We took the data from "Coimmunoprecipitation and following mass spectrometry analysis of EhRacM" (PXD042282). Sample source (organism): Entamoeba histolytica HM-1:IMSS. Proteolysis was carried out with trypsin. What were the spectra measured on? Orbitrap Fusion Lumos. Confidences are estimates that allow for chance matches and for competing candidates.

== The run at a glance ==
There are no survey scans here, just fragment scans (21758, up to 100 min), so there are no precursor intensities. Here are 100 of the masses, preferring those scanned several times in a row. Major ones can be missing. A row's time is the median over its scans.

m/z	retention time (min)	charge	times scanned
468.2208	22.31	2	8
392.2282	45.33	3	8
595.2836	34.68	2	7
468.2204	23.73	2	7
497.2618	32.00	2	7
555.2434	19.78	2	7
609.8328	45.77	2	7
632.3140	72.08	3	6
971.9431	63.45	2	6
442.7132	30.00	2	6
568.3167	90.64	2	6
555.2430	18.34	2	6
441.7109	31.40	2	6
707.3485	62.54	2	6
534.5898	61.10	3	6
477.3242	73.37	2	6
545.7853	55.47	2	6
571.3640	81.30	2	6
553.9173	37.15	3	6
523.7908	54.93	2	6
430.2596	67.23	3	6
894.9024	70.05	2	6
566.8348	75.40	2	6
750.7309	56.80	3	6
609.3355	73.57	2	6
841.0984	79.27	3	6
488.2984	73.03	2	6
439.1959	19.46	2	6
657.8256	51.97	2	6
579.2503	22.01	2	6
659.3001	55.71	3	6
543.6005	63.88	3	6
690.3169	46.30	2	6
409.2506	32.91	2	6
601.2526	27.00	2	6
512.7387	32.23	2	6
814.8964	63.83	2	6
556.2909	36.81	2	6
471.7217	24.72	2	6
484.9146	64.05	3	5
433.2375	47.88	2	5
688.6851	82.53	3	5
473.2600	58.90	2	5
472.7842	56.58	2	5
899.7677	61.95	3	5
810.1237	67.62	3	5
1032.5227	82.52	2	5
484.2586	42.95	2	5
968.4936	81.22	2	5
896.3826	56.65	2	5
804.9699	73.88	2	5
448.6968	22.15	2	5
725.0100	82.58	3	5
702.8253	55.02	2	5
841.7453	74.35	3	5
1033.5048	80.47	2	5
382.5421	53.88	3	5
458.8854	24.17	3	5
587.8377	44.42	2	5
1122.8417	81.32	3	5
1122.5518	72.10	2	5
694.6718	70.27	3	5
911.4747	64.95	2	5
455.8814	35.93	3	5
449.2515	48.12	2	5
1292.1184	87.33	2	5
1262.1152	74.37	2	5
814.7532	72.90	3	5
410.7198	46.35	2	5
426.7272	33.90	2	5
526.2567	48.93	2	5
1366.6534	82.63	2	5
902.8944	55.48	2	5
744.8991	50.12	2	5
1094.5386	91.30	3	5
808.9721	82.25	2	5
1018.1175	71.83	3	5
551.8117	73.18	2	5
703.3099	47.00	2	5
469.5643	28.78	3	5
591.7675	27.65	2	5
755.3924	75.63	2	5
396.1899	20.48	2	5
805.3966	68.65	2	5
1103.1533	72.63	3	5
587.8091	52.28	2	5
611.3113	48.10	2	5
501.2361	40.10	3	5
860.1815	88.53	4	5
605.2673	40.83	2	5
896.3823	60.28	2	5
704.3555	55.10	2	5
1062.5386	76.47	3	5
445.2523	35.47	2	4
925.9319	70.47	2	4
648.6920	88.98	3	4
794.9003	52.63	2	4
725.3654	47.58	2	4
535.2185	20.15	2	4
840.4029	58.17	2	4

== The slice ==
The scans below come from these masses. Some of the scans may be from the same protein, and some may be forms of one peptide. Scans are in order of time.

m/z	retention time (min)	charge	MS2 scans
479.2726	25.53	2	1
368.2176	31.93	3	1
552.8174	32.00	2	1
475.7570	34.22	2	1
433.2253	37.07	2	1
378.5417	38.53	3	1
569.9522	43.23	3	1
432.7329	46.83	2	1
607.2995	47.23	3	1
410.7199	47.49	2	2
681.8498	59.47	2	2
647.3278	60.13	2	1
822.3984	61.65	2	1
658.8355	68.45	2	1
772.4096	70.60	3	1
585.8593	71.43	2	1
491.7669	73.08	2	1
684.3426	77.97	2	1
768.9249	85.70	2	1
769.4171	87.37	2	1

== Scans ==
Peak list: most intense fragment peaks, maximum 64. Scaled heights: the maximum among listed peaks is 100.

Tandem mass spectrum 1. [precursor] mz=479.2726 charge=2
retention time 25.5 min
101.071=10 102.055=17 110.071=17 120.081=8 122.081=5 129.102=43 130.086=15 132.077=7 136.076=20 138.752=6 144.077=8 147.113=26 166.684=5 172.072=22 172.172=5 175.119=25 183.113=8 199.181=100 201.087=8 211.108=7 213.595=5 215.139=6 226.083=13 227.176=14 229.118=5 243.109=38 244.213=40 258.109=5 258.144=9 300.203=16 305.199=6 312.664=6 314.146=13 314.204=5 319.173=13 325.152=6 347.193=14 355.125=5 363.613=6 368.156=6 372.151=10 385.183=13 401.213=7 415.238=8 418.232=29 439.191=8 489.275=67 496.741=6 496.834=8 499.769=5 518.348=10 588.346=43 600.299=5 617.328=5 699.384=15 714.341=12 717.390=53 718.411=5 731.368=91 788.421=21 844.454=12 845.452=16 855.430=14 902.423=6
Peptide: LINQAAAEK [almost certain]
Peaks accounted for: {"101.071": "imm(Q)", "102.055": "imm(E)", "129.102": "y1-H2O", "130.086": "y1-NH3", "147.113": "y1", "199.181": "a2", "227.176": "b2", "258.144": "y2-H2O", "314.146": "internal NQA", "347.193": "y3", "385.183": "internal NQAA", "418.232": "y4", "600.299": "y6-NH3", "617.328": "y6", "714.341": "y7-NH3", "731.368": "y7", "844.454": "y8"}
Probably mixed in: NGAEVAVGSR (2+), giving b2 172.072, y1 175.119, b3 243.109, y3 319.173, b4 372.151, y5 489.275, y6 588.346, y7 717.390, y9 845.452

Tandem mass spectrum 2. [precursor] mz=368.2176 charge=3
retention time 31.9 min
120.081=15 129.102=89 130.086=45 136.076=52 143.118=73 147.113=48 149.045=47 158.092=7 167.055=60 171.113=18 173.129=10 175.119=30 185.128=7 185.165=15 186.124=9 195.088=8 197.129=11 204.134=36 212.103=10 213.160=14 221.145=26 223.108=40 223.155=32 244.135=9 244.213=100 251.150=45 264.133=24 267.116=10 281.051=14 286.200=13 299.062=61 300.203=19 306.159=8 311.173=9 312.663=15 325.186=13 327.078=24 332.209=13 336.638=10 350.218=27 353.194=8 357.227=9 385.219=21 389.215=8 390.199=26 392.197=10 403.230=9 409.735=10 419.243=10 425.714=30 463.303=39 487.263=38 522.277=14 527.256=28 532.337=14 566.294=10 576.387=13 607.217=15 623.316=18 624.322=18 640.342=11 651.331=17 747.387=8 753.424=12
Peptide: HLVLIHGEGK [almost certain]
Peaks accounted for: {"129.102": "y1-H2O", "130.086": "y1-NH3", "147.113": "y1", "186.124": "y2-H2O", "204.134": "y2", "223.155": "a2", "251.150": "b2", "264.133": "y5 2+", "332.209": "b3-H2O", "350.218": "b3", "357.227": "b6 2+", "390.199": "y4", "463.303": "b4", "527.256": "y5", "576.387": "b5", "623.316": "y6-NH3", "640.342": "y6", "753.424": "y7"}

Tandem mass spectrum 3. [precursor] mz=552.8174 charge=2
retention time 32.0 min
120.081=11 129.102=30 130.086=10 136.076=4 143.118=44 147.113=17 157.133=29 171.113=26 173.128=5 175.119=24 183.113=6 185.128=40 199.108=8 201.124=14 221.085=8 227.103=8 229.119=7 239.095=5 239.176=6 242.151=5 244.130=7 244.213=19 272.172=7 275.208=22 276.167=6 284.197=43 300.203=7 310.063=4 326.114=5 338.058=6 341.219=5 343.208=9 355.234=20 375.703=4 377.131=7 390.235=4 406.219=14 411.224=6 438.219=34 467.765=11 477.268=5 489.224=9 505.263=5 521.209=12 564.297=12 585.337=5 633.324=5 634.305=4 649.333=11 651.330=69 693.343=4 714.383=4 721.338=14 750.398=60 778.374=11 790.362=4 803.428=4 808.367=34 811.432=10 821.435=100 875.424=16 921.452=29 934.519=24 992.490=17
Peptide: GLIAVSSSDKK [almost certain]
Peaks accounted for: {"129.102": "y1-H2O", "130.086": "y1-NH3", "143.118": "a2", "147.113": "y1", "171.113": "b2", "244.130": "internal DK", "275.208": "y2", "284.197": "b3", "355.234": "b4", "375.703": "y7 2+", "377.131": "internal SSSD", "390.235": "y3", "411.224": "y8 2+", "467.765": "y9 2+", "477.268": "y4", "564.297": "y5", "633.324": "y6-H2O", "634.305": "y6-NH3", "651.330": "y6", "750.398": "y7", "803.428": "y8-H2O", "821.435": "y8", "934.519": "y9"}
Probably mixed in: IALSSEEQTK (2+), giving b2 185.128, y4 505.263, y6 721.338, y7 808.367, y8 921.452, y9 992.490

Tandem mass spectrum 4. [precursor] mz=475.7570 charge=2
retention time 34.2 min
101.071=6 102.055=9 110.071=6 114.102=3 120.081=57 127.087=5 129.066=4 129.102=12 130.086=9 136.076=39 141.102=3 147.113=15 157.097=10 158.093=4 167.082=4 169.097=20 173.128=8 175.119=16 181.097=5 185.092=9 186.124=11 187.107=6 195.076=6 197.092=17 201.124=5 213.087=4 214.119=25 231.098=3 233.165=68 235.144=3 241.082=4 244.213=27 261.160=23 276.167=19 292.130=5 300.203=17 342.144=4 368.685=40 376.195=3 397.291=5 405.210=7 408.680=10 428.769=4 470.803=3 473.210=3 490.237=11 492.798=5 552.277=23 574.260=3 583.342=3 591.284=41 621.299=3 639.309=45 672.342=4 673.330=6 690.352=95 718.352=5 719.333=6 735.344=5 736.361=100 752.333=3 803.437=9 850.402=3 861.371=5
Peptide: FIVTNSNR [almost certain]
Peaks accounted for: {"120.081": "imm(F)", "158.093": "y1-NH3", "175.119": "y1", "233.165": "a2", "261.160": "b2", "376.195": "y3", "473.210": "y4-NH3", "490.237": "y4", "574.260": "y5-NH3", "591.284": "y5", "672.342": "y6-H2O", "673.330": "y6-NH3", "690.352": "y6", "803.437": "y7"}
Probably mixed in: VNPSFETR (2+), giving b2 214.119, y2 276.167, y3 405.210, y4 552.277, y5 639.309, y6 736.361, y7 850.402

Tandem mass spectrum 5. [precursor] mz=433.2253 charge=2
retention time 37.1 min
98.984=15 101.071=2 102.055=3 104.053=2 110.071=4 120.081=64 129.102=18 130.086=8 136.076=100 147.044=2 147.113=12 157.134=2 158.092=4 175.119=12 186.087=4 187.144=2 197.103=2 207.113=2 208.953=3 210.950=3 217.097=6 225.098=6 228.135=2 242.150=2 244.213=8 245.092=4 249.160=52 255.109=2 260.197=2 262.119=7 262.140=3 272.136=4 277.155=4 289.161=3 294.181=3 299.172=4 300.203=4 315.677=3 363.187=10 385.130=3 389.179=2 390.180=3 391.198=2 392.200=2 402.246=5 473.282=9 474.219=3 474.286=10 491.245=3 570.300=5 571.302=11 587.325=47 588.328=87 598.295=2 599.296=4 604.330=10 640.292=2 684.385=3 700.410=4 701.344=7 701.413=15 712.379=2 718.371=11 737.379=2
Peptide: FNLQTDK [almost certain]
Peaks accounted for: {"101.071": "imm(Q)", "120.081": "imm(F)", "129.102": "y1-H2O", "130.086": "y1-NH3", "147.113": "y1", "245.092": "b2-NH3", "262.119": "b2", "262.140": "y2", "363.187": "y3", "474.219": "y4-NH3", "491.245": "y4", "604.330": "y5", "701.344": "y6-NH3", "718.371": "y6"}
Probably mixed in: YINALNR (2+), giving y1 175.119, b2 277.155, y2 289.161, b3 391.198, y3 402.246, y4 473.282, y5 587.325, y6 700.410

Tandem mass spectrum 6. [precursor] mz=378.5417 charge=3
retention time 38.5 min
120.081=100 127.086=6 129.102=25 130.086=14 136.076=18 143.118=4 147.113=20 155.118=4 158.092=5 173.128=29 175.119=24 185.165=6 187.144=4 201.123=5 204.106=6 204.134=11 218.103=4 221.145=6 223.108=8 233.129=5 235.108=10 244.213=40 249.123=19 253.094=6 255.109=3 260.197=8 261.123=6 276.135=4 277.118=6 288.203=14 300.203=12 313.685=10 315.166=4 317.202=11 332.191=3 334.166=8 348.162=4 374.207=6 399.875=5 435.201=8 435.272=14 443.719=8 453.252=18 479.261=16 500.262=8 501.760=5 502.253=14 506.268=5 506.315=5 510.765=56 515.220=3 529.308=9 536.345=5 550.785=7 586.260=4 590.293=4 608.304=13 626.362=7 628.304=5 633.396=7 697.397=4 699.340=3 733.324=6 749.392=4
Peptide: IDRENAFIR [almost certain]
Peaks accounted for: {"120.081": "imm(F)", "158.092": "y1-NH3", "175.119": "y1", "201.123": "a2", "249.123": "b4-NH3 2+", "288.203": "y2", "435.272": "y3", "453.252": "y7 2+", "501.760": "y8-H2O 2+", "502.253": "y8-NH3 2+", "510.765": "y8 2+", "515.220": "internal DREN", "628.304": "b5", "699.340": "b6", "749.392": "y6"}

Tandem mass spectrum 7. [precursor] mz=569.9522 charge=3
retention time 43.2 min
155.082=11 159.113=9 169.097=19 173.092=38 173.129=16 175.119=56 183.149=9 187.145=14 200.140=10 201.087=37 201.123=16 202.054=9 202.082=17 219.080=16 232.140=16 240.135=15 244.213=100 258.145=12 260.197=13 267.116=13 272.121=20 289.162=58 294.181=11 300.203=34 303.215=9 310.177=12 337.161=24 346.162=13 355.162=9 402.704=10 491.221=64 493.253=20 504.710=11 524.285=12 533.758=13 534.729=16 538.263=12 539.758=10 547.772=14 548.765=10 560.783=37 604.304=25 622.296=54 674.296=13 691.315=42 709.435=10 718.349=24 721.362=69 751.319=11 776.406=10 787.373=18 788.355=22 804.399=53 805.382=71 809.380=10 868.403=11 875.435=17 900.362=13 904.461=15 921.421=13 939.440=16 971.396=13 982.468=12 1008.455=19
Peptide: QAHPQELVSNISDNR [almost certain]
Peaks accounted for: {"175.119": "y1", "289.162": "y2", "337.161": "b3", "346.162": "b6 2+", "355.162": "internal PQE", "402.704": "b7 2+", "491.221": "y4", "604.304": "y5", "674.296": "b6-NH3", "691.315": "b6", "718.349": "y6", "776.406": "a7", "787.373": "b7-NH3", "788.355": "y7-NH3", "804.399": "b7", "805.382": "y7"}

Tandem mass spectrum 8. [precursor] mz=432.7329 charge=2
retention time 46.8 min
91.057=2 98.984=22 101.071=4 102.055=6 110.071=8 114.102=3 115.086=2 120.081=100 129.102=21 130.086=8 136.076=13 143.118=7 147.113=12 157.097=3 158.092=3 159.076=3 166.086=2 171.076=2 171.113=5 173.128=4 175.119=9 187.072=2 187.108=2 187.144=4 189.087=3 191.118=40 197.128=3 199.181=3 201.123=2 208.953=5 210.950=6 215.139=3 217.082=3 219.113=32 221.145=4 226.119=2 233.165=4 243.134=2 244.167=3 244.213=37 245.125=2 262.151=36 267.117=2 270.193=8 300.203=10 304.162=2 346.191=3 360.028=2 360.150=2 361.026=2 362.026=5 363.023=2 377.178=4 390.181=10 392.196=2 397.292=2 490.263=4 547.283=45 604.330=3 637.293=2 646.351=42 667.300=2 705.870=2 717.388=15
Peptide: FAVGIDSR [almost certain]
Peaks accounted for: {"120.081": "imm(F)", "129.102": "internal VG-CO", "143.118": "internal AV-CO", "157.097": "internal VG", "158.092": "y1-NH3", "171.113": "internal AV", "175.119": "y1", "191.118": "a2", "219.113": "b2", "245.125": "y2-NH3", "262.151": "y2", "360.150": "y3-NH3", "377.178": "y3", "490.263": "y4", "547.283": "y5", "646.351": "y6", "717.388": "y7"}

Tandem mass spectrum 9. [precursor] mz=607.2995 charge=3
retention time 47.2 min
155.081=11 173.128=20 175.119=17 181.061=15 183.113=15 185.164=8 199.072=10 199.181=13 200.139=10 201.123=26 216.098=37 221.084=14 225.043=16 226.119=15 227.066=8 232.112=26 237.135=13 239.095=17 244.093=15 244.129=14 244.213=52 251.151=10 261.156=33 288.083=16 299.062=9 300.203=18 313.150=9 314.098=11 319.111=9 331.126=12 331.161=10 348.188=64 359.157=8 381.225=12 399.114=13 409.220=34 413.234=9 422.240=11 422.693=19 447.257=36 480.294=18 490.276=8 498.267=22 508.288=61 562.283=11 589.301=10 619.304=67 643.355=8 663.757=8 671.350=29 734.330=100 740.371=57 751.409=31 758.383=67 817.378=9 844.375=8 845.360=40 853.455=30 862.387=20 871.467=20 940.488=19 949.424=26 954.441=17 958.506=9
Peptide: GTIHVYSLSQDGDVSNK [almost certain]
Peaks accounted for: {"173.128": "internal SL-CO", "183.113": "internal SL-H2O", "201.123": "internal SL", "216.098": "internal SQ", "237.135": "internal HV", "244.093": "internal QD", "244.129": "y2-NH3", "251.151": "internal IH", "261.156": "y2", "288.083": "internal DGD", "331.126": "internal SQD", "331.161": "y3-NH3", "348.188": "y3", "359.157": "y7-NH3 2+", "381.225": "a4", "409.220": "b4", "422.693": "y8-H2O 2+", "447.257": "y4", "480.294": "a5", "490.276": "b5-H2O", "508.288": "b5", "562.283": "y5", "619.304": "y6", "643.355": "a6", "671.350": "b6", "734.330": "y7", "740.371": "b7-H2O", "758.383": "b7", "844.375": "y8-H2O", "845.360": "y8-NH3", "853.455": "b8-H2O", "862.387": "y8", "871.467": "b8", "940.488": "b9-H2O", "949.424": "y9", "958.506": "b9"}

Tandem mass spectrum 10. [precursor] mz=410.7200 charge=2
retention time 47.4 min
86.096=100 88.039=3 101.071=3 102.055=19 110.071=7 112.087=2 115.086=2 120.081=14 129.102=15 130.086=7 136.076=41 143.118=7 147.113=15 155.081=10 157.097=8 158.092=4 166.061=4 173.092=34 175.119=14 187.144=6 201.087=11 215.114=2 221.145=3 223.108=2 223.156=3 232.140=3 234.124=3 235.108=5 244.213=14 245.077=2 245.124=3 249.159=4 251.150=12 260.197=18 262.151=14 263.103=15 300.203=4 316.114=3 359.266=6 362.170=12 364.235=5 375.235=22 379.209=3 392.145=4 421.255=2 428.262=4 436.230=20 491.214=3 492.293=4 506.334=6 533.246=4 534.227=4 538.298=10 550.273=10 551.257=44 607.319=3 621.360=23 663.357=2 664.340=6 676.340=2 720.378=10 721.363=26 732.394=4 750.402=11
Peptide: not identified

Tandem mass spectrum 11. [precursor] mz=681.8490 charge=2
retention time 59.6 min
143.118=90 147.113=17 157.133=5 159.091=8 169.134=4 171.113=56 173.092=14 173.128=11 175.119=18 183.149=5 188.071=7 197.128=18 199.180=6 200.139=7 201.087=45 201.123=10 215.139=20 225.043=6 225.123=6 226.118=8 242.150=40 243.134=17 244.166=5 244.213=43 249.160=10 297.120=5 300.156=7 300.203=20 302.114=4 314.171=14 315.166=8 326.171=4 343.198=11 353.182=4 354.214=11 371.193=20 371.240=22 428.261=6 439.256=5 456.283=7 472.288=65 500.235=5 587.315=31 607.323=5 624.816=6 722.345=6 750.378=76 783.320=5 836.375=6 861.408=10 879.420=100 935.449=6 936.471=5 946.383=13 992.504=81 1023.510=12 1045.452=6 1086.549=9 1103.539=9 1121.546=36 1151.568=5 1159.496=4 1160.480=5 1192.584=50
Peptide: GIAELEYDTPVR [almost certain]
Peaks accounted for: {"143.118": "a2", "169.134": "internal PV-CO", "171.113": "b2", "173.092": "internal AE-CO", "175.119": "y1", "197.128": "internal PV", "201.087": "internal AE", "215.139": "internal EL-CO", "225.123": "internal EL-H2O", "242.150": "b3", "243.134": "internal EL", "314.171": "internal IAE", "343.198": "a4", "353.182": "b4-H2O", "354.214": "y3-NH3", "371.193": "b4", "371.240": "y3", "472.288": "y4", "587.315": "y5", "750.378": "y6", "861.408": "y7-H2O", "879.420": "y7", "992.504": "y8", "1103.539": "y9-H2O", "1121.546": "y9", "1192.584": "y10"}

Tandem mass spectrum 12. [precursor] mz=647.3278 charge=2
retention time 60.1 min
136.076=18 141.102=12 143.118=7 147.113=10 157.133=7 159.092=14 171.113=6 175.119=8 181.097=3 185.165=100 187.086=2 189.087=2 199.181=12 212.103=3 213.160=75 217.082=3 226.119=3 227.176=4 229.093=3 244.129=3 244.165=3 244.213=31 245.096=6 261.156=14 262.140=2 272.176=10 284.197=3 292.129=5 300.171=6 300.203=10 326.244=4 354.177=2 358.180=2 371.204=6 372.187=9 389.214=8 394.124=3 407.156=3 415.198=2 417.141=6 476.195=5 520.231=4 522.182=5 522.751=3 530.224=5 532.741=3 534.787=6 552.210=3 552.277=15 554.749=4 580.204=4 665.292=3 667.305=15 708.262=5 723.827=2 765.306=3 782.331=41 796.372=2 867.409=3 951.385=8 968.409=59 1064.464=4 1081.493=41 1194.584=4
Peptide: VIIWDDYQNK [almost certain]
Peaks accounted for: {"136.076": "imm(Y)", "147.113": "y1", "159.092": "imm(W)", "185.165": "a2", "199.181": "internal II-CO", "213.160": "b2", "227.176": "internal II", "244.129": "y2-NH3", "261.156": "y2", "272.176": "internal IW-CO", "292.129": "internal YQ", "300.171": "internal IW", "326.244": "b3", "371.204": "y3-H2O", "372.187": "y3-NH3", "389.214": "y3", "394.124": "internal DDY", "407.156": "internal DYQ", "415.198": "internal IWD", "417.141": "internal WDD", "476.195": "y7-NH3 2+", "522.182": "internal DDYQ", "530.224": "internal IWDD", "532.741": "y8-NH3 2+", "552.277": "y4", "580.204": "internal WDDY", "667.305": "y5", "765.306": "y6-NH3", "782.331": "y6", "951.385": "y7-NH3", "968.409": "y7", "1064.464": "y8-NH3", "1081.493": "y8", "1194.584": "y9"}

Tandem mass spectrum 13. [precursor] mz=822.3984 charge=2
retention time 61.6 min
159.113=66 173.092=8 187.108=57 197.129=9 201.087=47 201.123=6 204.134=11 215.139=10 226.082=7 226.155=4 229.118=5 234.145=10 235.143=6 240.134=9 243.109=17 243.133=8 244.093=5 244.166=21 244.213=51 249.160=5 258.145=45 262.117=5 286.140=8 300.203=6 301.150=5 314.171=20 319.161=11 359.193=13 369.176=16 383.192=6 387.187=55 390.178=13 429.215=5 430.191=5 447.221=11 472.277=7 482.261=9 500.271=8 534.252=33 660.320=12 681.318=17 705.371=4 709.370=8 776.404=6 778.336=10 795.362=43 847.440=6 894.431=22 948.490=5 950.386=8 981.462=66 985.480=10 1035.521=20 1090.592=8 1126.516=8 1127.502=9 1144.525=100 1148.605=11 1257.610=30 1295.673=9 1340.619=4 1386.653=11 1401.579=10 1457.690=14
Peptide: SVAEIYSVNFSQDGK [almost certain]
Peaks accounted for: {"159.113": "a2", "173.092": "internal AE-CO", "187.108": "b2", "201.087": "internal AE", "204.134": "y2", "215.139": "internal EI-CO", "240.134": "b3-H2O", "243.133": "internal EI", "244.093": "internal QD", "258.145": "b3", "262.117": "internal NF", "301.150": "y3-H2O", "314.171": "internal AEI", "319.161": "y3", "359.193": "a4", "369.176": "b4-H2O", "387.187": "b4", "430.191": "y4-NH3", "447.221": "y4", "472.277": "a5", "482.261": "b5-H2O", "500.271": "b5", "534.252": "y5", "681.318": "y6", "778.336": "y7-NH3", "795.362": "y7", "894.431": "y8", "981.462": "y9", "1126.516": "y10-H2O", "1127.502": "y10-NH3", "1144.525": "y10", "1257.610": "y11", "1386.653": "y12", "1457.690": "y13"}

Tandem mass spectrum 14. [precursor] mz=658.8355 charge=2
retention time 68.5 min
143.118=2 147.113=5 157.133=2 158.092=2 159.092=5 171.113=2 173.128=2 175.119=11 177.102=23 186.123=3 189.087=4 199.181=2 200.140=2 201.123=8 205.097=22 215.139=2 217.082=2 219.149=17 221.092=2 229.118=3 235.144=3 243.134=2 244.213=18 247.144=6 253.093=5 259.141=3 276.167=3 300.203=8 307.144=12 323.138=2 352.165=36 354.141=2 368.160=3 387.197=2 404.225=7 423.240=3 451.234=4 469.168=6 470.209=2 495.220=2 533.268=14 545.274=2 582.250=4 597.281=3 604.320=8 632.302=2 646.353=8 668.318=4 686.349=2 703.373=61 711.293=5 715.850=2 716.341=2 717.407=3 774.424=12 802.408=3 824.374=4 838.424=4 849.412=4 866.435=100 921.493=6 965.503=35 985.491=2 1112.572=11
Peptide: GFFVYGIEQTR [almost certain]
Peaks accounted for: {"143.118": "internal GI-CO", "158.092": "y1-NH3", "171.113": "internal GI", "175.119": "y1", "177.102": "a2", "205.097": "b2", "215.139": "internal IE-CO", "219.149": "internal FV-CO", "221.092": "internal YG", "243.134": "internal IE", "247.144": "internal FV", "259.141": "y2-NH3", "276.167": "y2", "352.165": "b3", "387.197": "y3-NH3", "404.225": "y3", "423.240": "a4", "451.234": "b4", "533.268": "y4", "646.353": "y5", "686.349": "y6-NH3", "703.373": "y6", "849.412": "y7-NH3", "866.435": "y7", "965.503": "y8", "1112.572": "y9"}

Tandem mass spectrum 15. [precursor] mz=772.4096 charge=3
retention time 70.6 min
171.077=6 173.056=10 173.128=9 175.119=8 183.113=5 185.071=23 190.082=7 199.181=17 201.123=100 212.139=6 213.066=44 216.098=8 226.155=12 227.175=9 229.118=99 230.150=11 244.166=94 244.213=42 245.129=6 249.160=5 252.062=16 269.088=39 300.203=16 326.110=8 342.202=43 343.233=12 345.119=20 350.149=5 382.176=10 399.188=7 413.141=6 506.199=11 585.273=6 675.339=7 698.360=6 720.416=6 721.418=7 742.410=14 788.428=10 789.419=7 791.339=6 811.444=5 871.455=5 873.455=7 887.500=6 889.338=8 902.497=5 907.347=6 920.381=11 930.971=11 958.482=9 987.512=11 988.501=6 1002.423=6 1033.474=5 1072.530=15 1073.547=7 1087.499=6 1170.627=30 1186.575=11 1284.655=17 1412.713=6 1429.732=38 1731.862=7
Peptide: DLILDSTKPFINSEGDQVVPK [almost certain]
Peaks accounted for: {"173.056": "internal GD", "199.181": "internal LI-CO", "201.123": "a2", "212.139": "internal TK-H2O", "226.155": "y2-H2O", "227.175": "internal LI", "229.118": "b2", "230.150": "internal TK", "244.166": "y2", "245.129": "internal PF", "342.202": "b3", "343.233": "y3", "742.410": "y7", "871.455": "y8", "873.455": "y16 2+", "930.971": "y17 2+", "958.482": "y9", "987.512": "y18 2+", "1072.530": "y10", "1412.713": "y13-NH3", "1429.732": "y13"}

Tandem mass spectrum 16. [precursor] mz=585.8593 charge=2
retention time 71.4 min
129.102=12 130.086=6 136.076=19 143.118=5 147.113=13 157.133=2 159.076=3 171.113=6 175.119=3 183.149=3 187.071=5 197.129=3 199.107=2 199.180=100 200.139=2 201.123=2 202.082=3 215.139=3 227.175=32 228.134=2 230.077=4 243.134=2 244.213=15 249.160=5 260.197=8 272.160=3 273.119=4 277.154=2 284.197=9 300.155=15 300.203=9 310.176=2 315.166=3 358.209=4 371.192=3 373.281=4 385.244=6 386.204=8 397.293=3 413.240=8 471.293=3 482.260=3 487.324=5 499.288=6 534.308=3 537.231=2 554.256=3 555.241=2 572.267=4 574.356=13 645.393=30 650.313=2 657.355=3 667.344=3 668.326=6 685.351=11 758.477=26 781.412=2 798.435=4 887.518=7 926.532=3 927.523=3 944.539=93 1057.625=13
Peptide: LLGEIASNILK [almost certain]
Peaks accounted for: {"129.102": "y1-H2O", "130.086": "y1-NH3", "143.118": "internal LG-CO", "147.113": "y1", "159.076": "internal AS", "171.113": "internal LG", "187.071": "internal GE", "199.180": "a2", "200.139": "internal NI-CO", "202.082": "internal SN", "215.139": "internal EI-CO", "227.175": "b2", "228.134": "internal NI", "243.134": "internal EI", "260.197": "y2", "272.160": "internal IAS", "273.119": "internal ASN", "284.197": "b3", "300.155": "internal LGE", "315.166": "internal SNI", "371.192": "internal GEIA", "373.281": "y3", "385.244": "a4", "386.204": "internal IASN", "413.240": "b4", "487.324": "y4", "574.356": "y5", "645.393": "y6", "758.477": "y7", "781.412": "b8-NH3", "798.435": "b8", "887.518": "y8", "926.532": "y9-H2O", "927.523": "y9-NH3", "944.539": "y9", "1057.625": "y10"}

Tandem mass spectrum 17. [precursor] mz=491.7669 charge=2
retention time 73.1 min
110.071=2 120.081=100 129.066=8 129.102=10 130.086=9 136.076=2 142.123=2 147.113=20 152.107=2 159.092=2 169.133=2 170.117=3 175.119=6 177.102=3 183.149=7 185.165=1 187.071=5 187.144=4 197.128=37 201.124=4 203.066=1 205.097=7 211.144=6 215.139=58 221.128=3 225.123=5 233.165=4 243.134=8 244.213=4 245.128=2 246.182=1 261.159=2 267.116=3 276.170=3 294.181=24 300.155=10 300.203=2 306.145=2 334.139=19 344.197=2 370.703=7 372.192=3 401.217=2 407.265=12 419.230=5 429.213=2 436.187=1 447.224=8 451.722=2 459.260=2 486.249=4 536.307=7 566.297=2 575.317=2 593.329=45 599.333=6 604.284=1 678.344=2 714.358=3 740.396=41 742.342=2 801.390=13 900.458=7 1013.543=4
Peptide: EIFGELFK [almost certain]
Peaks accounted for: {"120.081": "imm(F)", "129.102": "y1-H2O", "130.086": "y1-NH3", "147.113": "y1", "177.102": "internal FG-CO", "187.071": "internal GE", "205.097": "internal FG", "215.139": "a2", "225.123": "b2-H2O", "233.165": "internal IF-CO", "243.134": "b2", "261.159": "internal IF", "276.170": "y2-H2O", "294.181": "y2", "300.155": "internal GEL", "334.139": "internal FGE", "370.703": "y6 2+", "372.192": "b3-H2O", "407.265": "y3", "419.230": "a4", "429.213": "b4-H2O", "447.224": "b4", "536.307": "y4", "575.317": "y5-H2O", "593.329": "y5", "740.396": "y6"}

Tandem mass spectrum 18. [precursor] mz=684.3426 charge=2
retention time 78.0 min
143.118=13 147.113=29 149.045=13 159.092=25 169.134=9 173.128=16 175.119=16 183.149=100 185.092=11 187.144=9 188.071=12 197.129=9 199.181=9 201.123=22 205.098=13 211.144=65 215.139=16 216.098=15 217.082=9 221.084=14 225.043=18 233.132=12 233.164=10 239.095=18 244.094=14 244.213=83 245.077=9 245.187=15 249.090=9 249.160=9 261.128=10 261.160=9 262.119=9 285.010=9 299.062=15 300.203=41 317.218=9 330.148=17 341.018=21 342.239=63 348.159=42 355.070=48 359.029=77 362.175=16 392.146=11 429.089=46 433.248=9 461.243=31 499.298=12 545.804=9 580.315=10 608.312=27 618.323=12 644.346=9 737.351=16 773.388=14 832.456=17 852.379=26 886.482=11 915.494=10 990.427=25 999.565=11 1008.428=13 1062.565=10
Peptide: VTM[Oxidation]IFEDSSPIL [almost certain]
Peaks accounted for: {"173.128": "a2", "201.123": "b2", "245.187": "y2", "330.148": "b3-H2O", "342.239": "y3", "348.159": "b3", "362.175": "internal TM[Oxidation]I", "392.146": "internal FED", "433.248": "a4", "461.243": "b4", "580.315": "a5", "608.312": "b5", "737.351": "b6", "852.379": "b7", "1008.428": "b9-H2O"}

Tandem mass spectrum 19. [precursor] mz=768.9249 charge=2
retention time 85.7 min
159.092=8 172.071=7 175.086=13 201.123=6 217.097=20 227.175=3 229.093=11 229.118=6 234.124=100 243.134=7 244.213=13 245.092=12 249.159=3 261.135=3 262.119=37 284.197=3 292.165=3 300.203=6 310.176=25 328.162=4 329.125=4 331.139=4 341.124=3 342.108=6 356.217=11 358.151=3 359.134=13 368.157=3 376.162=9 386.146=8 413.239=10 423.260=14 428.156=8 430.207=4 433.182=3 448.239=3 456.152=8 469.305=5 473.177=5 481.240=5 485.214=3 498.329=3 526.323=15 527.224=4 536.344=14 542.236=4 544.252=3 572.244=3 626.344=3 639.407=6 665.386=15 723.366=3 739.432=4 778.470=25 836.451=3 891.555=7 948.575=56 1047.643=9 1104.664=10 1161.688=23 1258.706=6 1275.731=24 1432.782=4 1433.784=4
Peptide: NFNGGVGIIELLYK [almost certain]
Peaks accounted for: {"172.071": "internal NG", "227.175": "internal II", "229.093": "internal NGG", "234.124": "a2", "243.134": "internal IE", "245.092": "b2-NH3", "262.119": "b2", "284.197": "internal GII", "292.165": "y2-H2O", "310.176": "y2", "328.162": "internal NGGV", "356.217": "internal IIE", "358.151": "b3-H2O", "359.134": "b3-NH3", "376.162": "b3", "413.239": "internal GIIE", "423.260": "y3", "433.182": "b4", "469.305": "internal IIEL", "473.177": "b5-NH3", "536.344": "y4", "572.244": "b6-NH3", "665.386": "y5", "778.470": "y6", "891.555": "y7", "948.575": "y8", "1047.643": "y9", "1104.664": "y10", "1161.688": "y11", "1258.706": "y12-NH3", "1275.731": "y12"}

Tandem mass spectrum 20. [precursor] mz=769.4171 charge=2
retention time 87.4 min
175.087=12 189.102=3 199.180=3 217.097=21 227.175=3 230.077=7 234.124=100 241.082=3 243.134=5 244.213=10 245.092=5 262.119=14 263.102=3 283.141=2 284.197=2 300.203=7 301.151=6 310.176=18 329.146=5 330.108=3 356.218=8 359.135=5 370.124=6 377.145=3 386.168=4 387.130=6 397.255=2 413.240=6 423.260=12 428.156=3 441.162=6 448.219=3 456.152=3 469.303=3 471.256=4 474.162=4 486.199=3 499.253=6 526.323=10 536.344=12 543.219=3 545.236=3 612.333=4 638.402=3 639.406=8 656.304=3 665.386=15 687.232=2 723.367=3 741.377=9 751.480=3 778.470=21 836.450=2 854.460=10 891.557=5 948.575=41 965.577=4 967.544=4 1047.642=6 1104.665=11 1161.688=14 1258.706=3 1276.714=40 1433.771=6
Against scan 19, the neutral mass is about 0.98 Da heavier. Recurring here: that scan's y4, y5, y6, y7, y8, y9, y10 and y11. Shifted by that mass: scan 19's b3 to 377.145, y12 to 1276.714.
Peptide: NFN[Deamidated]GGVGIIELLYK [almost certain]
Peaks accounted for: {"199.180": "internal II-CO", "227.175": "internal II", "230.077": "internal N[Deamidated]GG", "234.124": "a2", "243.134": "internal IE", "245.092": "b2-NH3", "262.119": "b2", "263.102": "internal FN[Deamidated]", "284.197": "internal GII", "310.176": "y2", "329.146": "internal N[Deamidated]GGV", "356.218": "internal IIE", "359.135": "b3-H2O", "377.145": "b3", "413.240": "internal GIIE", "423.260": "y3", "469.303": "internal IIEL", "474.162": "b5-NH3", "536.344": "y4", "665.386": "y5", "778.470": "y6", "891.557": "y7", "948.575": "y8", "1047.642": "y9", "1104.665": "y10", "1161.688": "y11", "1258.706": "y12-H2O", "1276.714": "y12"}

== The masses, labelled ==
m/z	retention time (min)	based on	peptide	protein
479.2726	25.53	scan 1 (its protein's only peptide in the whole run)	LINQAAAEK	ALDH1 (rests on one peptide)
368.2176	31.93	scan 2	HLVLIHGEGK	Cleavage and polyadenylation specificity factor 73 kDa subunit, putative (C4M297)
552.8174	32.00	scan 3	GLIAVSSSDKK	WD repeat protein (C4M6B2)
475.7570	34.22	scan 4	FIVTNSNR	WD repeat protein (C4M6B2)
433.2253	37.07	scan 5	FNLQTDK	WD repeat protein (C4M6B2)
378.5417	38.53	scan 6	IDRENAFIR	Cleavage and polyadenylation specificity factor 73 kDa subunit, putative (C4M297)
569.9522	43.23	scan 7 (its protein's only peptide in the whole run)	QAHPQELVSNISDNR	B30.2/SPRY domain-containing protein (C4M9E4) (rests on one peptide)
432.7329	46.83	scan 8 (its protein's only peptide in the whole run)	FAVGIDSR	Uncharacterized protein (C4M1H9) (rests on one peptide)
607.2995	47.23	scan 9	GTIHVYSLSQDGDVSNK	WD repeat protein (C4M6B2)
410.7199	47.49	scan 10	unknown	-
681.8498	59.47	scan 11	GIAELEYDTPVR	WD repeat protein (C4M6B2)
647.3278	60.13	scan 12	VIIWDDYQNK	WD repeat protein (C4M6B2)
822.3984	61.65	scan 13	SVAEIYSVNFSQDGK	WD repeat protein (C4M6B2)
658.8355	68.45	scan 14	GFFVYGIEQTR	WD repeat protein (C4M6B2)
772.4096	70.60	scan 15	DLILDSTKPFINSEGDQVVPK	Cleavage and polyadenylation specificity factor 73 kDa subunit, putative (C4M297)
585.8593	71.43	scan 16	LLGEIASNILK	Cleavage and polyadenylation specificity factor 73 kDa subunit, putative (C4M297)
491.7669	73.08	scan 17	EIFGELFK	Cleavage and polyadenylation specificity factor 73 kDa subunit, putative (C4M297)
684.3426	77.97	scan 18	VTM[Oxidation]IFEDSSPIL	WD repeat protein (C4M6B2)
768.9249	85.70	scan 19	NFNGGVGIIELLYK	WD repeat protein (C4M6B2)
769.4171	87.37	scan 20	NFN[Deamidated]GGVGIIELLYK	WD repeat protein (C4M6B2)

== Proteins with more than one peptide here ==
- Scans 2, 6, 15, 16 and 17: 5 peptides of Cleavage and polyadenylation specificity factor 73 kDa subunit, putative (EHI_136170, C4M297). These scans cover residues 111-118, 223-231, 373-393, 421-430 and 469-479 of its 755 residues.
- Scans 3, 4, 5, 9, 11, 12, 13, 14, 18, 19 and 20: 10 peptides of WD repeat protein (EHI_099190, C4M6B2). These scans cover residues 25-35, 43-56, 76-97, 136-146, 219-258, 312-318 and 321-332 of its 332 residues.